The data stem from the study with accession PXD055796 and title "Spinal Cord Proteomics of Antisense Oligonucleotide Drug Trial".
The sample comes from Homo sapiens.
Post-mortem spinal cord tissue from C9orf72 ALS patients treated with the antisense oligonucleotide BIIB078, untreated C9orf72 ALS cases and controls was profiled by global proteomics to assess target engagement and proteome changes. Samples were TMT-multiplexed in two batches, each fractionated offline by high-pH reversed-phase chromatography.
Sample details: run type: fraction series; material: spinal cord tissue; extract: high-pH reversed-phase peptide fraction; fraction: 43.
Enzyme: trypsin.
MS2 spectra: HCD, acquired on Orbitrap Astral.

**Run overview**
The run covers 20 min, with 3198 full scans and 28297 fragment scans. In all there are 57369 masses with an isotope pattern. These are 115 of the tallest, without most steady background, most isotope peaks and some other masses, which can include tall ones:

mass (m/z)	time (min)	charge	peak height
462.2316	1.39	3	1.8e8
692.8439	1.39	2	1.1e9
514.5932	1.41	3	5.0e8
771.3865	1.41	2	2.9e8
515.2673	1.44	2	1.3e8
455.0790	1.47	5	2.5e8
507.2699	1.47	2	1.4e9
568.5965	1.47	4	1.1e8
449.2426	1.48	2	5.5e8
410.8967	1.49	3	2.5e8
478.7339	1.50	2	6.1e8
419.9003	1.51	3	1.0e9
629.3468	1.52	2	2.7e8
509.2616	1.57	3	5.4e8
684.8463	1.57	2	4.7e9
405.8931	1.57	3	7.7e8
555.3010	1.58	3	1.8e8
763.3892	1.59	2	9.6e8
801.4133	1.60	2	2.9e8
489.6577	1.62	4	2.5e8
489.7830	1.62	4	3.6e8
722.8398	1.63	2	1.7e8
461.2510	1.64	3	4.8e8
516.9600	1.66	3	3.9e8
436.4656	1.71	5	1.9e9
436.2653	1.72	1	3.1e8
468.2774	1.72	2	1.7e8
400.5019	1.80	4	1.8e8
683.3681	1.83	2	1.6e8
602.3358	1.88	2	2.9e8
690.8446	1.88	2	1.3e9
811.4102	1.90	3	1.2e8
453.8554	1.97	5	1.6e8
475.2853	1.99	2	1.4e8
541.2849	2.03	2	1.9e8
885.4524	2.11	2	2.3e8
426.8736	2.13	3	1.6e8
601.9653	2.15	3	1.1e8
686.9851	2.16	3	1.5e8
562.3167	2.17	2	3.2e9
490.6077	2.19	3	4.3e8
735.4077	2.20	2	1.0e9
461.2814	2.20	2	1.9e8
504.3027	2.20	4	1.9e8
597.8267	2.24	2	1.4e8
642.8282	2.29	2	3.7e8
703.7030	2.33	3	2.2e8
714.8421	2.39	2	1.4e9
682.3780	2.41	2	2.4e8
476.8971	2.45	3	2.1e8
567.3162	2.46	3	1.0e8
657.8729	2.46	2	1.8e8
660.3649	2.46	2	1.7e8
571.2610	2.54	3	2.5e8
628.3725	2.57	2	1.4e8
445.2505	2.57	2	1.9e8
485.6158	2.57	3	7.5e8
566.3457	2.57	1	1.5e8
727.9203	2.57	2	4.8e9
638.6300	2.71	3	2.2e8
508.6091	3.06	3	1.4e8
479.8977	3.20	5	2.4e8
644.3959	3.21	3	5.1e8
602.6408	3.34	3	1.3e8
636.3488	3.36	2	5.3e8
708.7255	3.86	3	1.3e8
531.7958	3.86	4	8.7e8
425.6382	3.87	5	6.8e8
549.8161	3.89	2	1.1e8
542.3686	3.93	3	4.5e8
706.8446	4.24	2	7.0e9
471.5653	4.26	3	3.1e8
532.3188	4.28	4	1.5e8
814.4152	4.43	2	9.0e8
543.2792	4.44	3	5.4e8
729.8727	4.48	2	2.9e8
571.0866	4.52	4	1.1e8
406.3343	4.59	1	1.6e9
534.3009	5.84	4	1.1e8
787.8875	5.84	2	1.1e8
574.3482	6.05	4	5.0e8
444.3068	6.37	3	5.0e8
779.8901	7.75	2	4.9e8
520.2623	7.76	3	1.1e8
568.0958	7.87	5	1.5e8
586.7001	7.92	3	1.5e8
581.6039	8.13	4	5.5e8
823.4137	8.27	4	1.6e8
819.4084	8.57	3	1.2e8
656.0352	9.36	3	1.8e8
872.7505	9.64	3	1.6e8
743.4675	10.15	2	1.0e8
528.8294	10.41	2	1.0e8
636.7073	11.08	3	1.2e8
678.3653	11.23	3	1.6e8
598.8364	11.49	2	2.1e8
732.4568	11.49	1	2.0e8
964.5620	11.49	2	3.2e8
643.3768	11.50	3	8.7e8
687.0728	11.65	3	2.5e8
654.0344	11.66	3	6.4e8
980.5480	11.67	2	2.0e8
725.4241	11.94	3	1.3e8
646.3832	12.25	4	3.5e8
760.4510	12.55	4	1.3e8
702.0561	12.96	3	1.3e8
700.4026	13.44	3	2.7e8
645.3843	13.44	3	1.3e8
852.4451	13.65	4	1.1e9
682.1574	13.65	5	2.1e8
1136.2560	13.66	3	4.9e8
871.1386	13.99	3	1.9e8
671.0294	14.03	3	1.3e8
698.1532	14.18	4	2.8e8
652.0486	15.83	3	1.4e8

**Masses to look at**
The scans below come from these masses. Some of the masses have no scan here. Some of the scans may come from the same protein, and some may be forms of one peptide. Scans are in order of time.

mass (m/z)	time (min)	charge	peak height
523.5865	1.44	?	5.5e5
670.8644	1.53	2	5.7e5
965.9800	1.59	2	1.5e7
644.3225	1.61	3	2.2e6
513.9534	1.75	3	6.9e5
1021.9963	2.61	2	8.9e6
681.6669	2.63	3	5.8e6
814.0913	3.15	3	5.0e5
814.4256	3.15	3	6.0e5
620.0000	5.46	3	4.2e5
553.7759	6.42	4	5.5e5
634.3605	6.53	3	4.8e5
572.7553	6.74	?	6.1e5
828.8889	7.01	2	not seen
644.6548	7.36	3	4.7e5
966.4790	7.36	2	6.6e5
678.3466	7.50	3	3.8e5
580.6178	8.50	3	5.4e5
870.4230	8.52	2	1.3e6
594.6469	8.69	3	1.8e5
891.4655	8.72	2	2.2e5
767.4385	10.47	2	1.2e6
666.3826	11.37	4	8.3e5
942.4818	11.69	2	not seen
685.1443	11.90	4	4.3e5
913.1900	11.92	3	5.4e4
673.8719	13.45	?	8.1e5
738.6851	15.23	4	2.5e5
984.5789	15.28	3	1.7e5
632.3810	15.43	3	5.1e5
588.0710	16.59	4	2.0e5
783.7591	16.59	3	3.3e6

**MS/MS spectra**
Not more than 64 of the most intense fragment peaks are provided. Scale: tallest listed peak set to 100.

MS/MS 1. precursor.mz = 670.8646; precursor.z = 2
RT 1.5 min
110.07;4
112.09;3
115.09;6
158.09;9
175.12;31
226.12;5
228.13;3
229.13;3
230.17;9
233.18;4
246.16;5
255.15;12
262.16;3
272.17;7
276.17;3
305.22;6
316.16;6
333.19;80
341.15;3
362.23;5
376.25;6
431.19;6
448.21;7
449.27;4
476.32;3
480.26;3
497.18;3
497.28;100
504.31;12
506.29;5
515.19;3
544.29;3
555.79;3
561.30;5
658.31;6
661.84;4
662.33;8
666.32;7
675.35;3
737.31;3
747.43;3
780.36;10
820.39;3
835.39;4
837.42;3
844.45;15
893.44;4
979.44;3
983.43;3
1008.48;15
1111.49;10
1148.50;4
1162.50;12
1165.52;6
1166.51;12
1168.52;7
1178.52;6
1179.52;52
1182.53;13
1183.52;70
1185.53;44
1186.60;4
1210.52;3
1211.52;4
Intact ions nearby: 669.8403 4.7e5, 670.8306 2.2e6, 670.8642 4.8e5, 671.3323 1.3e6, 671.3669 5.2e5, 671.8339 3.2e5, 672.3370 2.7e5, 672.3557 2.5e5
Peaks accounted for: 175.12 is y1, 272.17 is y2, 497.28 is y4, 837.42 is y7, 376.25 is b1, 504.31 is b2, 844.45 is b5, 158.09 is y1-NH3, 255.15 is y2-NH3, 480.26 is y4-NH3, 820.39 is y7-NH3, 476.32 is a2, 341.15 is PQD internal, 112.09 is imm. R-NH3, 305.22 is intact tag
Assignment: (tmtpro)-AQPQDPQPR
Confidence: good

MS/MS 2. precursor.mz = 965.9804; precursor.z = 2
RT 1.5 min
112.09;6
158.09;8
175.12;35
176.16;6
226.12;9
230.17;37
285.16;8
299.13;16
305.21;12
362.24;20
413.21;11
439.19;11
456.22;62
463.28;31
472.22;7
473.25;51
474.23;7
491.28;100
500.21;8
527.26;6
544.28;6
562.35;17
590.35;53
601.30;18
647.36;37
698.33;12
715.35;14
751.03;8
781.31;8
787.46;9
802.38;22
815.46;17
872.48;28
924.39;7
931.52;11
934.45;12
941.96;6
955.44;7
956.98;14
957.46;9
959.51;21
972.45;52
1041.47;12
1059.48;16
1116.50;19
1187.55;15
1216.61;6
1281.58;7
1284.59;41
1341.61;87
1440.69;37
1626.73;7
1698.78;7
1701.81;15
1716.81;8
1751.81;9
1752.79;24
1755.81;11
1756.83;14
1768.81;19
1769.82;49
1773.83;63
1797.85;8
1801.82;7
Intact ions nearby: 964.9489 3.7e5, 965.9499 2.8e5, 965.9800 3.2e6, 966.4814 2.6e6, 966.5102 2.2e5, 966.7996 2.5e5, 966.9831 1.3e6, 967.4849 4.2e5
Peaks accounted for: 175.12 is y1, 473.25 is y4, 544.28 is y5, 601.30 is y6, 715.35 is y7, 802.38 is y8, 972.45 is y10, 1059.48 is y11, 1116.50 is y12, 1187.55 is y13, 1284.59 is y14, 1341.61 is y15, 1440.69 is y16, 362.24 is b1, 491.28 is b2, 590.35 is b3, 647.36 is b4, 815.46 is b6, 872.48 is b7, 959.51 is b8, 1216.61 is b11, 1756.83 is b17, 158.09 is y1-NH3, 456.22 is y4-NH3, 527.26 is y5-NH3, 698.33 is y7-NH3, 1041.47 is y11-H2O, 463.28 is a2, 562.35 is a3, 787.46 is a6, 931.52 is a8, 956.98 is p-H2O(2+), 957.46 is p-NH3(2+), 226.12 is GPA internal, 299.13 is P(ox)GQ internal, 500.21 is P(ox)GSNGA internal, 112.09 is imm. R-NH3, 305.21 is intact tag
Assignment: (tmtpro)-GEVGPAGSP(ox)GSNGAP(ox)GQR
Confidence: fair

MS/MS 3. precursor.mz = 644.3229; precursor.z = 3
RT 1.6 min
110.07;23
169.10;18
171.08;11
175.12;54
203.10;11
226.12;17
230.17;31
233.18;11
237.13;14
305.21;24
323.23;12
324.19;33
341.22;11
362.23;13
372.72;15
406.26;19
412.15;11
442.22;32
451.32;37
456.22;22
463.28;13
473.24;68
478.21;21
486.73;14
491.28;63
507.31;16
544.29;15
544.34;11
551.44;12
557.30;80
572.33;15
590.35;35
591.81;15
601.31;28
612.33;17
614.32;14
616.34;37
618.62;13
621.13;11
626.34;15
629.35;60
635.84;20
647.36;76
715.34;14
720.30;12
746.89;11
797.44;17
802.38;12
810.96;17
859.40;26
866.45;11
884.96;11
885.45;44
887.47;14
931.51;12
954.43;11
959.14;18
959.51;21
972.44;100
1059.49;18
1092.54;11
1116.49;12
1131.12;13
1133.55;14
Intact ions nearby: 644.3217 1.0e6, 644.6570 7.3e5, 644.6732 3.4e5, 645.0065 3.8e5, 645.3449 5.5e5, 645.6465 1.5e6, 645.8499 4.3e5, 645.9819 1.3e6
Peaks accounted for: 175.12 is y1, 473.24 is y4, 237.13 is y4(2+), 544.29 is y5, 601.31 is y6, 715.34 is y7, 802.38 is y8, 859.40 is y9, 972.44 is y10, 486.73 is y10(2+), 1059.49 is y11, 1116.49 is y12, 362.23 is b1, 491.28 is b2, 590.35 is b3, 647.36 is b4, 959.51 is b8, 456.22 is y4-NH3, 954.43 is y10-H2O, 478.21 is y10-NH3(2+), 572.33 is b3-H2O, 629.35 is b4-H2O, 797.44 is b6-H2O, 463.28 is a2, 931.51 is a8, 169.10 is PA internal, 171.08 is P(ox)G internal, 226.12 is GPA internal, 305.21 is intact tag
Assignment: (tmtpro)-GEVGPAGSP(ox)GSNGAP(ox)GQR
Confidence: fair

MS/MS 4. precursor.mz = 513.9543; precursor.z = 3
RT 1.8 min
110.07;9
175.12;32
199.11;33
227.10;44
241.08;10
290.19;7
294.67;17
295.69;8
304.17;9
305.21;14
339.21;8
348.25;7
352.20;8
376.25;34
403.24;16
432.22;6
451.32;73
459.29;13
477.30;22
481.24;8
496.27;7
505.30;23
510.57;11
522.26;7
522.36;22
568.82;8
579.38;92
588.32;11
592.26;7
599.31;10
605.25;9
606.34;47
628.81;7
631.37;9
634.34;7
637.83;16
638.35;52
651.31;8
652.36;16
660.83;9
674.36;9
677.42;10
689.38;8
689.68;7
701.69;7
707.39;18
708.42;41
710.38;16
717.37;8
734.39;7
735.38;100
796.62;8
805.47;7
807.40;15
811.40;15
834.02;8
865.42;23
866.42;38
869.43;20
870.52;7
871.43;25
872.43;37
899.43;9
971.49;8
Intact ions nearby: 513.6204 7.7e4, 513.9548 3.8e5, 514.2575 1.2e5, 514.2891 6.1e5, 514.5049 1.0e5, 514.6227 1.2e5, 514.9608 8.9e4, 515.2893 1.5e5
Peaks accounted for: 451.32 is y1, 522.36 is y2, 579.38 is y3, 290.19 is y3(2+), 708.42 is y4, 805.47 is y5, 403.24 is y5(2+), 376.25 is b1, 477.30 is b2, 606.34 is b3, 735.38 is b4, 459.29 is b2-H2O, 717.37 is b4-H2O, 348.25 is a1, 707.39 is a4, 199.11 is EP-CO internal, 227.10 is EP internal, 305.21 is intact tag
Assignment: (tmtpro)-ATEEPEGAK(tmtpro)
Confidence: firm

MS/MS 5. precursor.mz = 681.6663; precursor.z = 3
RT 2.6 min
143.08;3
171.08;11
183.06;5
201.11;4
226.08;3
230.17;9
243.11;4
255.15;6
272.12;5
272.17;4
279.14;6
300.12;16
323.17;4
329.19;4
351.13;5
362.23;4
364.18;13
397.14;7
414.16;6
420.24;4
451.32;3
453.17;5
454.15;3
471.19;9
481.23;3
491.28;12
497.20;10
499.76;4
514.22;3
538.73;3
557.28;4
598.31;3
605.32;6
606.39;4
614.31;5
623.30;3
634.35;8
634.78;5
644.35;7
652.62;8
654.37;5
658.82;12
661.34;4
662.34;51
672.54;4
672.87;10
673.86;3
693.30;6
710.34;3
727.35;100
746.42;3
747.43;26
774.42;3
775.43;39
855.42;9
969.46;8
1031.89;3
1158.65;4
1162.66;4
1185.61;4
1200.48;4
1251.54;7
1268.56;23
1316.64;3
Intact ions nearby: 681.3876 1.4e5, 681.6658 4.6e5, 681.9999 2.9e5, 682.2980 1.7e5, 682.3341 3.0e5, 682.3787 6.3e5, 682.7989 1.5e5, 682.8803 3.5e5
Peaks accounted for: 272.17 is y2, 329.19 is y3, 557.28 is y5, 279.14 is y5(2+), 614.31 is y6, 727.35 is y7, 364.18 is y7(2+), 855.42 is y9, 969.46 is y10, 1268.56 is y13, 634.78 is y13(2+), 362.23 is b1, 491.28 is b2, 605.32 is b3, 662.34 is b4, 775.43 is b5, 1316.64 is b11, 255.15 is y2-NH3, 1251.54 is y13-NH3, 634.35 is a4, 747.43 is a5, 143.08 is P(ox)G-CO internal, 171.08 is P(ox)G internal, 243.11 is NGA internal, 300.12 is P(ox)GE internal, 414.16 is P(ox)GEN internal, 471.19 is P(ox)GENG internal
Assignment: (tmtpro)-GENGLP(ox)GENGAP(ox)GPMGPR
Confidence: fair

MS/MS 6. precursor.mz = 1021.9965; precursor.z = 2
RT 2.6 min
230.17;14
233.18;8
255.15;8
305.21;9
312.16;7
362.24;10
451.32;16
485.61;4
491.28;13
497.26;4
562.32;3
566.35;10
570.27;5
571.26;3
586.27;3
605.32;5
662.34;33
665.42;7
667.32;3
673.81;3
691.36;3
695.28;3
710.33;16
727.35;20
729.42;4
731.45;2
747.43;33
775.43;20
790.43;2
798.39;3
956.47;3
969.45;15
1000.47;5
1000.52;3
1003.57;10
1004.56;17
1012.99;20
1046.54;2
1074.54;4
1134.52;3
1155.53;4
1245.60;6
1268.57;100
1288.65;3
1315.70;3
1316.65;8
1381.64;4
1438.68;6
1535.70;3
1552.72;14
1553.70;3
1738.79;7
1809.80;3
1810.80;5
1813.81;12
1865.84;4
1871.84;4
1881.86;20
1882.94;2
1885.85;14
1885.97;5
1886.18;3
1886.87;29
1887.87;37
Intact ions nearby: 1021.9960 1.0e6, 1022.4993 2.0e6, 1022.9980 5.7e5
Peaks accounted for: 727.35 is y7, 798.39 is y8, 969.45 is y10, 1155.53 is y12, 1268.57 is y13, 1381.64 is y14, 1438.68 is y15, 1552.72 is y16, 362.24 is b1, 491.28 is b2, 605.32 is b3, 662.34 is b4, 775.43 is b5, 1074.54 is b8, 1245.60 is b10, 1316.65 is b11, 255.15 is y2-NH3, 312.16 is y3-NH3, 710.33 is y7-NH3, 1535.70 is y16-NH3, 747.43 is a5, 1046.54 is a8, 1288.65 is a11, 1012.99 is p-H2O(2+), 305.21 is intact tag
Assignment: (tmtpro)-GENGLP(ox)GENGAP(ox)GPMGPR
Confidence: tentative
Other contenders: (tmtpro)-GENGLP(ox)GENGAPGPM(ox)GPR (speculative)
These differ only in where the modification sits.

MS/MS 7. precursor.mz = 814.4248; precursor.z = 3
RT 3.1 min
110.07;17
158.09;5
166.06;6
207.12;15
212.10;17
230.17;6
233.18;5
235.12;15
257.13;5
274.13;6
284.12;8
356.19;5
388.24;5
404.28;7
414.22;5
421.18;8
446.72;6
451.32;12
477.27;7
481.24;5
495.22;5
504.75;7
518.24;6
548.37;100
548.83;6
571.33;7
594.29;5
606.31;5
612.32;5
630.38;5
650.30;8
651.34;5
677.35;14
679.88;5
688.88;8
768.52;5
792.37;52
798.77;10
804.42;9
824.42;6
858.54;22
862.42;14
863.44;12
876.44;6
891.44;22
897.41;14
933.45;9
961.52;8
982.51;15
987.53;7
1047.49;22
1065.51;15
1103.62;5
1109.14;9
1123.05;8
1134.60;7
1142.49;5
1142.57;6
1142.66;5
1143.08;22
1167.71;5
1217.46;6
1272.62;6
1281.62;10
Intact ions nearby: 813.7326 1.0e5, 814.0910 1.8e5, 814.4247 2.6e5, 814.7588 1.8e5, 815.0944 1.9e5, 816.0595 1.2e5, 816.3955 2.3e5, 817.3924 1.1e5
Peaks accounted for: 451.32 is y1, 548.37 is y2, 858.54 is y5, 571.33 is y8(2+), 982.51 is y16(2+), 477.27 is b2, 606.31 is b3, 677.35 is b4, 792.37 is b5, 891.44 is b6, 1065.51 is b8, 650.30 is b10(2+), 897.41 is b15(2+), 679.88 is y10-NH3(2+), 1047.49 is b8-H2O, 1281.62 is b10-H2O, 863.44 is a6, 207.12 is PH-CO internal, 212.10 is PN internal, 235.12 is PH internal, 284.12 is PGE internal, 421.18 is HPGE internal, 495.22 is PGEPN internal, 518.24 is PHPGE internal, 594.29 is PGEPNV internal, 110.07 is imm. H
Assignment: (tmtpro)-GDEADVSSPHPGEPNVPK(tmtpro) with an M+1 precursor
Confidence: firm

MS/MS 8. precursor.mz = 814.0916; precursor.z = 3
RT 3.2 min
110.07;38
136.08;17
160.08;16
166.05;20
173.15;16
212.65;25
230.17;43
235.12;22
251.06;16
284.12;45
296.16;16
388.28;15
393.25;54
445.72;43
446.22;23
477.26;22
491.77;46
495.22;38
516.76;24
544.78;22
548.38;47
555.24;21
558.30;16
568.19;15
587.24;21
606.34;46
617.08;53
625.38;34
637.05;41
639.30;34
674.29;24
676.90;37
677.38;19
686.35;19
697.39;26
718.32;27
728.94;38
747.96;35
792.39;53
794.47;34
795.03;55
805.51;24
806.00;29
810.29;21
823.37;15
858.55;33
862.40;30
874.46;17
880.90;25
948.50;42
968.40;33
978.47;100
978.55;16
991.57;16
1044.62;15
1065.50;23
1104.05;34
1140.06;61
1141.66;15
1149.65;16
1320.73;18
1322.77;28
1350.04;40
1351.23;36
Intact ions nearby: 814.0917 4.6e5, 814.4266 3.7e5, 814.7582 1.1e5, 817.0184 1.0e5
Peaks accounted for: 548.38 is y2, 858.55 is y5, 1044.62 is y7, 1141.66 is y8, 477.26 is b2, 792.39 is b5, 978.47 is b7, 1065.50 is b8, 110.07 is imm. H
Assignment: (tmtpro)-GDEADVSSPHPGEPNVPK(tmtpro)
Confidence: good

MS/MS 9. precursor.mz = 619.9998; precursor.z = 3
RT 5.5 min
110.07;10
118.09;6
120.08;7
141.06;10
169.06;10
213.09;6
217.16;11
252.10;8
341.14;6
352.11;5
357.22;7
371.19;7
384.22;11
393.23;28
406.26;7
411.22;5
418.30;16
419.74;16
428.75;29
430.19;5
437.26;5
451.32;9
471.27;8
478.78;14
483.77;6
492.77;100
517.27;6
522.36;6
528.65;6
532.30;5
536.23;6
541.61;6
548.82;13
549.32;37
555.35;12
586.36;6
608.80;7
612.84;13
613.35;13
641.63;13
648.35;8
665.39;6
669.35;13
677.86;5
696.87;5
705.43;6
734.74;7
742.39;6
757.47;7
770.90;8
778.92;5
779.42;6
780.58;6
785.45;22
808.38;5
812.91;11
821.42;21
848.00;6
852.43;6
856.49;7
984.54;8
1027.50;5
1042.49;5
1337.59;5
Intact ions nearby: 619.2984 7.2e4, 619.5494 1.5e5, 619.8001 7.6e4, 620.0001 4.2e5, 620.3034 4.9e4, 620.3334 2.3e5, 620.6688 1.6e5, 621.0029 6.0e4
Peaks accounted for: 118.09 is y1, 217.16 is y2, 418.30 is b1, 555.35 is b2, 785.45 is b4, 393.23 is b4(2+), 856.49 is b5, 428.75 is b5(2+), 984.54 is b6, 492.77 is b6(2+), 549.32 is b7(2+), 613.35 is b8(2+), 677.86 is b9(2+), 742.39 is b10(2+), 770.90 is b11(2+), 821.42 is b12(2+), 357.22 is y4-H2O, 384.22 is b4-H2O(2+), 419.74 is b5-H2O(2+), 483.77 is b6-H2O(2+), 669.35 is b9-NH3(2+), 812.91 is b12-NH3(2+), 371.19 is IQE internal, 430.19 is TEAQ internal, 110.07 is imm. H
Assignment: (tmtpro)-LHTEAQIQEEGTVV
Confidence: firm

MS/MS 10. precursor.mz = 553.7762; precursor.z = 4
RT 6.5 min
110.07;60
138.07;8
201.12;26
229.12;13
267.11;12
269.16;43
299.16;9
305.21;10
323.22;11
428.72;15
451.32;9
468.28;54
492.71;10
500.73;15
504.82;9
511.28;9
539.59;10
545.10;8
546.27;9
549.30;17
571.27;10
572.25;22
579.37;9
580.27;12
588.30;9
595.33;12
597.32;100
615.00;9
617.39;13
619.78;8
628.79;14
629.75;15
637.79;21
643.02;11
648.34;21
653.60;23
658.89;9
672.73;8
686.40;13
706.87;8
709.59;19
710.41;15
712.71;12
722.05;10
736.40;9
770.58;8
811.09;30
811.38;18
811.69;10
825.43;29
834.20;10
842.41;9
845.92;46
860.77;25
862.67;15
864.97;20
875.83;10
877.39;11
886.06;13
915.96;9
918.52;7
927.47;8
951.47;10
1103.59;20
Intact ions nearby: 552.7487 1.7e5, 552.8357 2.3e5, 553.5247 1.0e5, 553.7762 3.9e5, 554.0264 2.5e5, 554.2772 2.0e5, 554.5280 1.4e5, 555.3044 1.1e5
Peaks accounted for: 269.16 is y2, 511.28 is y4, 648.34 is y5, 428.72 is y7(2+), 580.27 is y10(2+), 637.79 is y11(2+), 468.28 is b1, 597.32 is b2, 710.41 is b3, 825.43 is b4, 571.27 is y10-H2O(2+), 628.79 is y11-H2O(2+), 842.41 is b12-H2O(2+), 110.07 is imm. H, 305.21 is intact tag
Assignment: (tmtpro)-YEIDLDTSDHAHLEHI
Confidence: firm

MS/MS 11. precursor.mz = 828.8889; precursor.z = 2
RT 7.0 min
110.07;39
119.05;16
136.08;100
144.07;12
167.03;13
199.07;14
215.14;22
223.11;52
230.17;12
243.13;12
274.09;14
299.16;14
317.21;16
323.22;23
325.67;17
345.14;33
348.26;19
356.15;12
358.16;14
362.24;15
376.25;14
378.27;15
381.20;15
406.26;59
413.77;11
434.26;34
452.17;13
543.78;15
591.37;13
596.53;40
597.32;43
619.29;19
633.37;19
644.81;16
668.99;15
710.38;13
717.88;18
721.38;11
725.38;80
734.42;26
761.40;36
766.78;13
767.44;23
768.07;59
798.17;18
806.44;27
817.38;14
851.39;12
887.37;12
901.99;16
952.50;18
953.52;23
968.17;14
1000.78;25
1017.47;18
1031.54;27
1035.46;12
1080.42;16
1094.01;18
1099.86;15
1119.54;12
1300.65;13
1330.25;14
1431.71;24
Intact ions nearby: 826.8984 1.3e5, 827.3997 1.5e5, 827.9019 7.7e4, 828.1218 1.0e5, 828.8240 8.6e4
Peaks accounted for: 345.14 is y2, 434.26 is b1, 597.32 is b2, 725.38 is b3, 952.50 is b5, 406.26 is a1, 136.08 is imm. Y
Assignment: (tmtpro)-EYQLNDSASYY
Confidence: good

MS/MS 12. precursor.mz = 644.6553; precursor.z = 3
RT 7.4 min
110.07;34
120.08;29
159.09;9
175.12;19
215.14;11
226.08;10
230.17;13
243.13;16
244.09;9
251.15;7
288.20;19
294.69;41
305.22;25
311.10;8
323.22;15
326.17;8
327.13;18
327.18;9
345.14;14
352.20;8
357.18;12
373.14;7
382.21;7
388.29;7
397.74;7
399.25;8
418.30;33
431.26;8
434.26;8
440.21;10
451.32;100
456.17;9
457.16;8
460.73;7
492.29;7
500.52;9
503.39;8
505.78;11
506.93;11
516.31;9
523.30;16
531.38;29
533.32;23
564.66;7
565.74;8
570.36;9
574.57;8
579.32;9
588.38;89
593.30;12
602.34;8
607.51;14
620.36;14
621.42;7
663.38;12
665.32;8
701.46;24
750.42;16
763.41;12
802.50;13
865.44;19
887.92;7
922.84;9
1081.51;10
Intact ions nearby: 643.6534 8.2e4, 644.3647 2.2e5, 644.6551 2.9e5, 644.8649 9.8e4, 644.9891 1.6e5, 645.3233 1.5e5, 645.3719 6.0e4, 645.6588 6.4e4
Peaks accounted for: 175.12 is y1, 288.20 is y2, 516.31 is y4, 663.38 is y5, 750.42 is y6, 865.44 is y7, 1081.51 is y9, 418.30 is b1, 533.32 is b2, 620.36 is b3, 602.34 is b3-H2O, 120.08 is imm. F
Assignment: (tmtpro)-LN(deam)SSGSSEDSFVEIR
Confidence: firm

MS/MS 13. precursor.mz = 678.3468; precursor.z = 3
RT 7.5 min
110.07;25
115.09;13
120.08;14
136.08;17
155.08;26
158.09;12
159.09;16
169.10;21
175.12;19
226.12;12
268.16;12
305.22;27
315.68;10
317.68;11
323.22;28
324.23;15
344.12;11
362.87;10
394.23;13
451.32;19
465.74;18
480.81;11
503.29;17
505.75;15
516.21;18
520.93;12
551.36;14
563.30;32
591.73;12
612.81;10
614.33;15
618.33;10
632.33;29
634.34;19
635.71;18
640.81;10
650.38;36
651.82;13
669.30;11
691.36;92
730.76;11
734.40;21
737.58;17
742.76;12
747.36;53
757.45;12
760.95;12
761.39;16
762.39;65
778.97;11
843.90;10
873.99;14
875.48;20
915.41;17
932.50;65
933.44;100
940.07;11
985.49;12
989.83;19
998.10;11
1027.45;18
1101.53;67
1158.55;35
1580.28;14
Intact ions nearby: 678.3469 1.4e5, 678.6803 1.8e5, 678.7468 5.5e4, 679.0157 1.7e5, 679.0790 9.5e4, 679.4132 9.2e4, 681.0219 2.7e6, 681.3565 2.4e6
Peaks accounted for: 175.12 is y1, 503.29 is y4, 632.33 is y5, 747.36 is y6, 933.44 is y7, 1101.53 is y9, 1158.55 is y10, 563.30 is b2, 634.34 is b3, 691.36 is b4, 762.39 is b5, 875.48 is b6, 932.50 is b7, 158.09 is y1-NH3, 614.33 is y5-H2O, 734.40 is a5, 155.08 is GP internal, 169.10 is PA internal, 226.12 is GPA internal, 268.16 is LGP internal, 159.09 is imm. W, 305.22 is intact tag
Assignment: (tmtpro)-EEAGALGPAWDESQLR
Confidence: firm

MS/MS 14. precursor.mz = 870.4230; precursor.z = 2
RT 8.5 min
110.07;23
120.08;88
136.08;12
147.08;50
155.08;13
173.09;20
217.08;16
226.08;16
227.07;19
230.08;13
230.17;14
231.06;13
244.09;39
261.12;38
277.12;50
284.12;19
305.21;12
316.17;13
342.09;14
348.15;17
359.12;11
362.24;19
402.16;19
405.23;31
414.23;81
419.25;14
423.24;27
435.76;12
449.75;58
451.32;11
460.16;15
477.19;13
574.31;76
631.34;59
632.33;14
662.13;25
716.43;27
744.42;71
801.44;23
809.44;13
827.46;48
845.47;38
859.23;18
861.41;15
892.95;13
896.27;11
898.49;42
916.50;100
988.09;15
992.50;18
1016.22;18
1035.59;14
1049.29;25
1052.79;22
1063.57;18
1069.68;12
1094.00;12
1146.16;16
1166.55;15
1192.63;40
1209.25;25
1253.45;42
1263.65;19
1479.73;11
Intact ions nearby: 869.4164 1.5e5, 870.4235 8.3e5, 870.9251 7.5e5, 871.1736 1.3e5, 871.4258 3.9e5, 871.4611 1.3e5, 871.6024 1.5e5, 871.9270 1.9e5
Peaks accounted for: 147.08 is y1, 261.12 is y2, 477.19 is y4, 1166.55 is y11, 362.24 is b1, 574.31 is b3, 631.34 is b4, 744.42 is b5, 845.47 is b6, 916.50 is b7, 1063.57 is b8, 1192.63 is b9, 1263.65 is b10, 1479.73 is b12, 244.09 is y2-NH3, 359.12 is y3-NH3, 460.16 is y4-NH3, 827.46 is b6-H2O, 898.49 is b7-H2O, 716.43 is a5, 1035.59 is a8, 861.41 is p-H2O(2+), 155.08 is TA-H2O internal, 173.09 is TA internal, 217.08 is TD internal, 230.08 is DN internal, 277.12 is FE internal, 348.15 is AFE internal, 402.16 is ATDN internal, 120.08 is imm. F, 305.21 is intact tag
Assignment: (tmtpro)-GPDGLTAFEATDNQ
Confidence: firm

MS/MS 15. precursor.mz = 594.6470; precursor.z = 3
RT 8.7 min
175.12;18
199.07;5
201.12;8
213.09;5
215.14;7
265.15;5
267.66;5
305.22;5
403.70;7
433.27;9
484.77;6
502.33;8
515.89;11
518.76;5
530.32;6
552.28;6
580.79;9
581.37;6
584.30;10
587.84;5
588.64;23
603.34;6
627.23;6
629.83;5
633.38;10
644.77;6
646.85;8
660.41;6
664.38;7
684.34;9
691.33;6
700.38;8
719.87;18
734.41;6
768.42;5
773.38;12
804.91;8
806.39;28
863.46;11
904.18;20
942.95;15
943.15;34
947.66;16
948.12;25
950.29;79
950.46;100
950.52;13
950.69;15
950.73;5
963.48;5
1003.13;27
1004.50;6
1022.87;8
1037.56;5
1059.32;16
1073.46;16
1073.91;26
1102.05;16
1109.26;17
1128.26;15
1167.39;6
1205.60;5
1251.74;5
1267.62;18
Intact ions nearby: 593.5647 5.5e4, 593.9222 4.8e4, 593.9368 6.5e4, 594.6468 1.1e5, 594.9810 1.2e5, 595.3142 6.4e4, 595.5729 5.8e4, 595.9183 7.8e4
Peaks accounted for: 175.12 is y1, 502.33 is y4, 633.38 is y5, 734.41 is y6, 863.46 is y7, 433.27 is b1, 806.39 is b4, 588.64 is p-H2O(3+)
Assignment: (tmtpro)-QEEDLETMTILR
Confidence: good

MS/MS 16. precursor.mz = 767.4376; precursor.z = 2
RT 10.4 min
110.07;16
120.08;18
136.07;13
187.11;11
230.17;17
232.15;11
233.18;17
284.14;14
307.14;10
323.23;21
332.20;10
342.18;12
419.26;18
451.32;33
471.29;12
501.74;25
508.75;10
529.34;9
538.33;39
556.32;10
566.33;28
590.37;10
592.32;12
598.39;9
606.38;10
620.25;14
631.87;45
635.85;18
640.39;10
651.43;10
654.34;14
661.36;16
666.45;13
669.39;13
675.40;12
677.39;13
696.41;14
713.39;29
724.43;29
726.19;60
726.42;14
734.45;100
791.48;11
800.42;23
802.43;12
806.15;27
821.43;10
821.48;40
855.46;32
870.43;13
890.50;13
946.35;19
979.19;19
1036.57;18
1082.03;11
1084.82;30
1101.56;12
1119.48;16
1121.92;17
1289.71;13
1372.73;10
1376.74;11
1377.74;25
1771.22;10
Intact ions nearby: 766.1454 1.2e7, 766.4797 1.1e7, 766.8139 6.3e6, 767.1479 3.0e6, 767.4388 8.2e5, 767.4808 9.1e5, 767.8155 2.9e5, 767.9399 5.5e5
Peaks accounted for: 451.32 is y1, 734.45 is y3, 821.48 is y4, 419.26 is b2, 566.33 is b3, 713.39 is b4, 800.42 is b5, 538.33 is a3, 120.08 is imm. F
Assignment: (tmtpro)-GGFFSPWK(tmtpro)
Confidence: good

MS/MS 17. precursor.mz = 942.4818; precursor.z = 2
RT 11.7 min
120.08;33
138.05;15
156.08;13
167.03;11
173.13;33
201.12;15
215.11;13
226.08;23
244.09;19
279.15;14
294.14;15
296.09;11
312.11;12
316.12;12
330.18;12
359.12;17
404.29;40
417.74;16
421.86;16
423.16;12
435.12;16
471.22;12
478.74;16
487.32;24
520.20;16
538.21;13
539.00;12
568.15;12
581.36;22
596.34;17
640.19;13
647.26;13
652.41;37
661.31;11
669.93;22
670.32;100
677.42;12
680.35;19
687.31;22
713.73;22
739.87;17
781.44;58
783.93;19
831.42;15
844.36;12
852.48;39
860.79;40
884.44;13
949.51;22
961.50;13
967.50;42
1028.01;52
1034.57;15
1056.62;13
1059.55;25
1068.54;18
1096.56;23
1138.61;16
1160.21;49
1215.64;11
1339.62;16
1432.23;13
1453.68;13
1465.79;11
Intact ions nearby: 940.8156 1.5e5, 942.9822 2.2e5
Peaks accounted for: 404.29 is b1, 652.41 is b3, 781.44 is b4, 852.48 is b5, 967.50 is b6, 1096.56 is b7, 1339.62 is b9, 1453.68 is b10, 487.32 is b2-H2O, 949.51 is b6-H2O, 316.12 is EAD internal, 359.12 is DEN internal, 471.22 is NENI internal, 120.08 is imm. F
Assignment: (tmtpro)-VTFEADENENITVV
Confidence: firm

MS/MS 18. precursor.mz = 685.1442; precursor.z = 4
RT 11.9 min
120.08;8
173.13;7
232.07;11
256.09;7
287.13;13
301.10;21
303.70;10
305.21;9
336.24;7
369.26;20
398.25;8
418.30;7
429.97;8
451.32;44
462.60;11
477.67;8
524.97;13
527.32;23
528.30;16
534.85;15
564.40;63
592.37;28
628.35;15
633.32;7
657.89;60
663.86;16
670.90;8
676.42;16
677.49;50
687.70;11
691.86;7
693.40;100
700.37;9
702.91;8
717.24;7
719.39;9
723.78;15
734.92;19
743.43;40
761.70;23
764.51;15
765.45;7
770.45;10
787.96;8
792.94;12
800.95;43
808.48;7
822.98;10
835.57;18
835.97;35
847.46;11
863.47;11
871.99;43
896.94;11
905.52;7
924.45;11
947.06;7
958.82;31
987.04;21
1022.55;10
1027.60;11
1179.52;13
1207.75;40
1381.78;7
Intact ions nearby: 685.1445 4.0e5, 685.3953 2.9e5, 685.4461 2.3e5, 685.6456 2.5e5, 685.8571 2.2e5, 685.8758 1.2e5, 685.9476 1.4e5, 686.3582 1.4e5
Peaks accounted for: 451.32 is y1, 564.40 is y2, 677.49 is y3, 764.51 is y4, 835.57 is y5, 369.26 is b1(2+), 534.85 is b4(2+), 592.37 is b5(2+), 657.89 is b6(2+), 693.40 is b7(2+), 800.95 is b9(2+), 871.99 is b11(2+), 734.92 is b8-H2O(2+), 863.47 is b11-NH3(2+), 232.07 is AC(cam) internal, 287.13 is ATN internal, 120.08 is imm. F, 305.21 is intact tag
Assignment: (tmtpro)-K(tmtpro)LAFDMATNAAC(cam)ASLLK(tmtpro)
Confidence: firm

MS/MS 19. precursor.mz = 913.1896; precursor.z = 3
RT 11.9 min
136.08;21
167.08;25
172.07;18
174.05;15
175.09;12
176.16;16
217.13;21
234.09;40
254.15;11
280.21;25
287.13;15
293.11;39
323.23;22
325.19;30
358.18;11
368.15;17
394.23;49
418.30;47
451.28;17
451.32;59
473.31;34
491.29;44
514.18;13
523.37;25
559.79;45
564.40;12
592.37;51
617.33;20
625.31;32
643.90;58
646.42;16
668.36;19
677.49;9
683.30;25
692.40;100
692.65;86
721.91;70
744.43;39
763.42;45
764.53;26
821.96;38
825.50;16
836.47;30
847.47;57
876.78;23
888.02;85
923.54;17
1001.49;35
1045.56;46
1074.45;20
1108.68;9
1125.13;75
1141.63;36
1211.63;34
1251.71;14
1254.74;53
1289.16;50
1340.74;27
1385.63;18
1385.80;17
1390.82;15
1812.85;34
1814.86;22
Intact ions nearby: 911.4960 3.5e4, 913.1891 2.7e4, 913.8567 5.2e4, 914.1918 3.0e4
Same neutral mass as scan 18, at another charge and at about the same time. The peaks in common include that scan's b5(2+), y1, y2 and y3.
Peaks accounted for: 451.32 is y1, 564.40 is y2, 677.49 is y3, 764.53 is y4, 1251.71 is y9, 592.37 is b5(2+), 1385.80 is b7, 836.47 is b10(2+), 668.36 is y10-NH3(2+)
Assignment: (tmtpro)-K(tmtpro)LAFDMATNAAC(cam)ASLLK(tmtpro)
Confidence: good

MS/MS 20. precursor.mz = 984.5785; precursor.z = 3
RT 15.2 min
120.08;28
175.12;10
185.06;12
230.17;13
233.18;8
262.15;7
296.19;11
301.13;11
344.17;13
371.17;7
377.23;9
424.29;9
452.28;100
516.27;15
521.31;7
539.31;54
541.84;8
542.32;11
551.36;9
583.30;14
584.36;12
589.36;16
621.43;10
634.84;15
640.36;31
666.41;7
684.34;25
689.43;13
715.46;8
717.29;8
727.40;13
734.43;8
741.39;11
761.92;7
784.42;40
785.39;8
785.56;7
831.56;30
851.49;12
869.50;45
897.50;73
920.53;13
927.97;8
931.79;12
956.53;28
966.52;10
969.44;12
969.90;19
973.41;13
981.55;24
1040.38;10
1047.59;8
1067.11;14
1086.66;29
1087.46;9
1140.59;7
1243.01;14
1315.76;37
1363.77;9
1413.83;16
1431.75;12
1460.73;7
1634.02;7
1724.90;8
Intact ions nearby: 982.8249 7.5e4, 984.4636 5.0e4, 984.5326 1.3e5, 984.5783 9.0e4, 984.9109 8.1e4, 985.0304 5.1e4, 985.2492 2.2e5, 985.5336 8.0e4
Peaks accounted for: 621.43 is y3, 831.56 is y5, 452.28 is b1, 551.36 is b2, 424.29 is a1, 120.08 is imm. F
Assignment: (tmtpro)-FVDDTFQAILSVNRPIPIAVK(tmtpro)
Confidence: tentative

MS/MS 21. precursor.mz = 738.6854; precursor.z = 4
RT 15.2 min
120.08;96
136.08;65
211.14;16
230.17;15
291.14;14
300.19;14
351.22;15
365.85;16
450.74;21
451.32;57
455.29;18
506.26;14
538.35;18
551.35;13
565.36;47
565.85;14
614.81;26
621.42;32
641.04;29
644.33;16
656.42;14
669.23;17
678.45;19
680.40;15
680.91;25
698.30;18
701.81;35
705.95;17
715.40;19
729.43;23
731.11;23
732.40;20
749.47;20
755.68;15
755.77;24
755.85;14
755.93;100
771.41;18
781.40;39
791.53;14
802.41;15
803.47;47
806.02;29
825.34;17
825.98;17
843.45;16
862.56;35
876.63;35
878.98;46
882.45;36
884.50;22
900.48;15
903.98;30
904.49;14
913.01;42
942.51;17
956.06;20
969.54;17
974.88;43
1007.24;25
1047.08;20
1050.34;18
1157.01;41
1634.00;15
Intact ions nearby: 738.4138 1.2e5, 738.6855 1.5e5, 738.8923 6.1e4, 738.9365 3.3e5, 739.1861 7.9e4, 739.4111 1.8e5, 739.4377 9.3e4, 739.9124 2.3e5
Peaks accounted for: 451.32 is y1, 621.42 is y3, 656.42 is y9(2+), 705.95 is y10(2+), 749.47 is y11(2+), 806.02 is y12(2+), 862.56 is y13(2+), 551.35 is b2, 781.40 is b4, 882.45 is b5, 120.08 is imm. F
Assignment: (tmtpro)-FVDDTFQAILSVNRPIPIAVK(tmtpro)
Confidence: firm

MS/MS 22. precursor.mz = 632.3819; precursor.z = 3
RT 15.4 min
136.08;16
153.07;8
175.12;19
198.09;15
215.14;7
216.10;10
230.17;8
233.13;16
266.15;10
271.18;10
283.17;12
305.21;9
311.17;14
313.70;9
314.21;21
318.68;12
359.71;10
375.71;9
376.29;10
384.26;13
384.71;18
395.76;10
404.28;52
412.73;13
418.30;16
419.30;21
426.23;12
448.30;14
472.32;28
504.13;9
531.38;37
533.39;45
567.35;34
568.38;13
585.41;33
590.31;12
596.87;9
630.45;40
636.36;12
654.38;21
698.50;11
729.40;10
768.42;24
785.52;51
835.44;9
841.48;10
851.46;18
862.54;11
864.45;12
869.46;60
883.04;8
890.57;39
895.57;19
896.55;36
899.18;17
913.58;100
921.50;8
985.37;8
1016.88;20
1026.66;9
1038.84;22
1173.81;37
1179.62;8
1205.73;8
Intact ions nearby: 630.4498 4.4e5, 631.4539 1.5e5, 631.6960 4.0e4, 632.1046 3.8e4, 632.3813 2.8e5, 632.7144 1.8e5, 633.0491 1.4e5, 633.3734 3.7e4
Peaks accounted for: 175.12 is y1, 472.32 is y4, 585.41 is y5, 698.50 is y6, 785.52 is y7, 913.58 is y8, 1026.66 is y9, 404.28 is b1, 567.35 is b2, 654.38 is b3, 768.42 is b4, 869.46 is b5, 271.18 is y2-NH3, 384.26 is y3-NH3, 568.38 is y5-NH3, 895.57 is y8-H2O, 896.55 is y8-NH3, 636.36 is b3-H2O, 851.46 is b5-H2O, 1179.62 is b8-H2O, 376.29 is a1, 198.09 is NT-H2O internal, 215.14 is TI internal, 216.10 is NT internal, 314.21 is SII internal, 136.08 is imm. Y, 305.21 is intact tag
Assignment: (tmtpro)-VYSNTIQSIIAIIR
Confidence: firm

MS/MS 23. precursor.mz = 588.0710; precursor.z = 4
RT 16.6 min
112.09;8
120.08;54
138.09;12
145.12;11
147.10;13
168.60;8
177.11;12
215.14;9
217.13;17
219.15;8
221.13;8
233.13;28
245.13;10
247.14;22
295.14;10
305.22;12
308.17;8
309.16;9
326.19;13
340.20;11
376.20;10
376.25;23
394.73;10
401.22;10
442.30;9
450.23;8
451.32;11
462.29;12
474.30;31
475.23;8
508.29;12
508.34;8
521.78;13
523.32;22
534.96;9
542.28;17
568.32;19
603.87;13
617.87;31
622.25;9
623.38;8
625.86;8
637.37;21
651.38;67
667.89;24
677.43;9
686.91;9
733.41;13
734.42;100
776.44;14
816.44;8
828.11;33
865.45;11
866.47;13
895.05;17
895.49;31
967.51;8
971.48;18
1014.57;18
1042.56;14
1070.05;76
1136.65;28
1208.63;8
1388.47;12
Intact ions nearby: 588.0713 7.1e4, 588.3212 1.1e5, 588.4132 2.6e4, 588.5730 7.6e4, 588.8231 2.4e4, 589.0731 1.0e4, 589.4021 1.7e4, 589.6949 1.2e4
Peaks accounted for: 474.30 is y4, 637.37 is y5, 734.42 is y6, 865.45 is y7, 1208.63 is y10, 376.25 is b1, 523.32 is b2, 651.38 is b3, 895.49 is b5, 1042.56 is b6, 623.38 is a3, 1014.57 is a6, 112.09 is imm. R-NH3, 120.08 is imm. F
Assignment: (tmtpro)-AFQPFFVELTMPYSVIR
Confidence: firm

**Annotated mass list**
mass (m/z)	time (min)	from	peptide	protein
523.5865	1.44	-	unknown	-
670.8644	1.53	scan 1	(tmtpro)-AQPQDPQPR	PLXNB3
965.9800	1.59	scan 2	(tmtpro)-GEVGPAGSP(ox)GSNGAP(ox)GQR (uncertain)	COL3A1, if the peptide is right
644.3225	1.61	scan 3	(tmtpro)-GEVGPAGSP(ox)GSNGAP(ox)GQR (uncertain)	COL3A1, if the peptide is right
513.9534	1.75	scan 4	(tmtpro)-ATEEPEGAK(tmtpro)	PLXNB3
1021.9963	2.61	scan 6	(tmtpro)-GENGLP(ox)GENGAP(ox)GPMGPR (uncertain)	COL3A1, if the peptide is right
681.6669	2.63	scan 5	(tmtpro)-GENGLP(ox)GENGAP(ox)GPMGPR (uncertain)	COL3A1, if the peptide is right
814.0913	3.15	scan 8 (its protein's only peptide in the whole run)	(tmtpro)-GDEADVSSPHPGEPNVPK(tmtpro)	IRAG1 (rests on one peptide)
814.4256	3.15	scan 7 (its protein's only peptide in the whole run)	(tmtpro)-GDEADVSSPHPGEPNVPK(tmtpro) with an M+1 precursor	IRAG1 (rests on one peptide)
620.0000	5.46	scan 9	(tmtpro)-LHTEAQIQEEGTVV	A2M
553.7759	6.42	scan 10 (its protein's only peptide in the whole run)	(tmtpro)-YEIDLDTSDHAHLEHI	PFKM (rests on one peptide)
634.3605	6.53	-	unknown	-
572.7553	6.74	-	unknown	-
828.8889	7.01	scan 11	(tmtpro)-EYQLNDSASYY	GNAI3 (or a close relative)
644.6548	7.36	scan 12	(tmtpro)-LN(deam)SSGSSEDSFVEIR	OPTN
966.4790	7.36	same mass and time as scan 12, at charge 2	(tmtpro)-LN(deam)SSGSSEDSFVEIR	OPTN
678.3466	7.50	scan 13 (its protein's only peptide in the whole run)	(tmtpro)-EEAGALGPAWDESQLR	HIF1AN (rests on one peptide)
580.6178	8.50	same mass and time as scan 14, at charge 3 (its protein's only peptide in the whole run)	(tmtpro)-GPDGLTAFEATDNQ	MTPN (rests on one peptide)
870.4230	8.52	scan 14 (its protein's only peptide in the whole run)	(tmtpro)-GPDGLTAFEATDNQ	MTPN (rests on one peptide)
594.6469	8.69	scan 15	(tmtpro)-QEEDLETMTILR	OPTN
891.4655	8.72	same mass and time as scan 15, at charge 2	(tmtpro)-QEEDLETMTILR	OPTN
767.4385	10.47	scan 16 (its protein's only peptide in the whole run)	(tmtpro)-GGFFSPWK(tmtpro)	MAGI2 (rests on one peptide)
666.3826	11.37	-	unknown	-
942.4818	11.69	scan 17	(tmtpro)-VTFEADENENITVV	CHCHD3
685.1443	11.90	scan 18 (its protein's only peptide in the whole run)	(tmtpro)-K(tmtpro)LAFDMATNAAC(cam)ASLLK(tmtpro)	OSTF1 (rests on one peptide)
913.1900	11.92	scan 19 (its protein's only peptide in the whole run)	(tmtpro)-K(tmtpro)LAFDMATNAAC(cam)ASLLK(tmtpro)	OSTF1 (rests on one peptide)
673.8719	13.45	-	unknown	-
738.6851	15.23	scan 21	(tmtpro)-FVDDTFQAILSVNRPIPIAVK(tmtpro)	PLXNB3
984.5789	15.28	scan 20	(tmtpro)-FVDDTFQAILSVNRPIPIAVK(tmtpro) (uncertain)	PLXNB3, if the peptide is right
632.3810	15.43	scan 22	(tmtpro)-VYSNTIQSIIAIIR	GNAI3 (or a close relative)
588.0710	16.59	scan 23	(tmtpro)-AFQPFFVELTMPYSVIR	A2M (or a close relative)
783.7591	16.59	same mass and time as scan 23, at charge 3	(tmtpro)-AFQPFFVELTMPYSVIR	A2M (or a close relative)

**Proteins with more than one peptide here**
- Scans 1, 4 and 21: 3 peptides of Plexin-B3 (PLXNB3, Q9ULL4). These scans cover residues 1063-1071, 1663-1671 and 1706-1726 of its 1909 residues. Scan 20 may belong here too.
- Scans 9 and 23: 2 peptides of Alpha-2-macroglobulin (A2M, P01023). These scans cover residues 320-333 and 788-804 of its 1474 residues. 1 of the peptides could also come from a close relative.
- Scans 11 and 22: 2 peptides of Guanine nucleotide-binding protein G(i) subunit alpha-3 (GNAI3, P08754). These scans cover residues 73-86 and 145-155 of its 354 residues. Each could also come from a close relative.
- Scans 12 and 15: 2 peptides of Optineurin (OPTN, Q96CV9). These scans cover residues 168-182 and 454-465 of its 577 residues.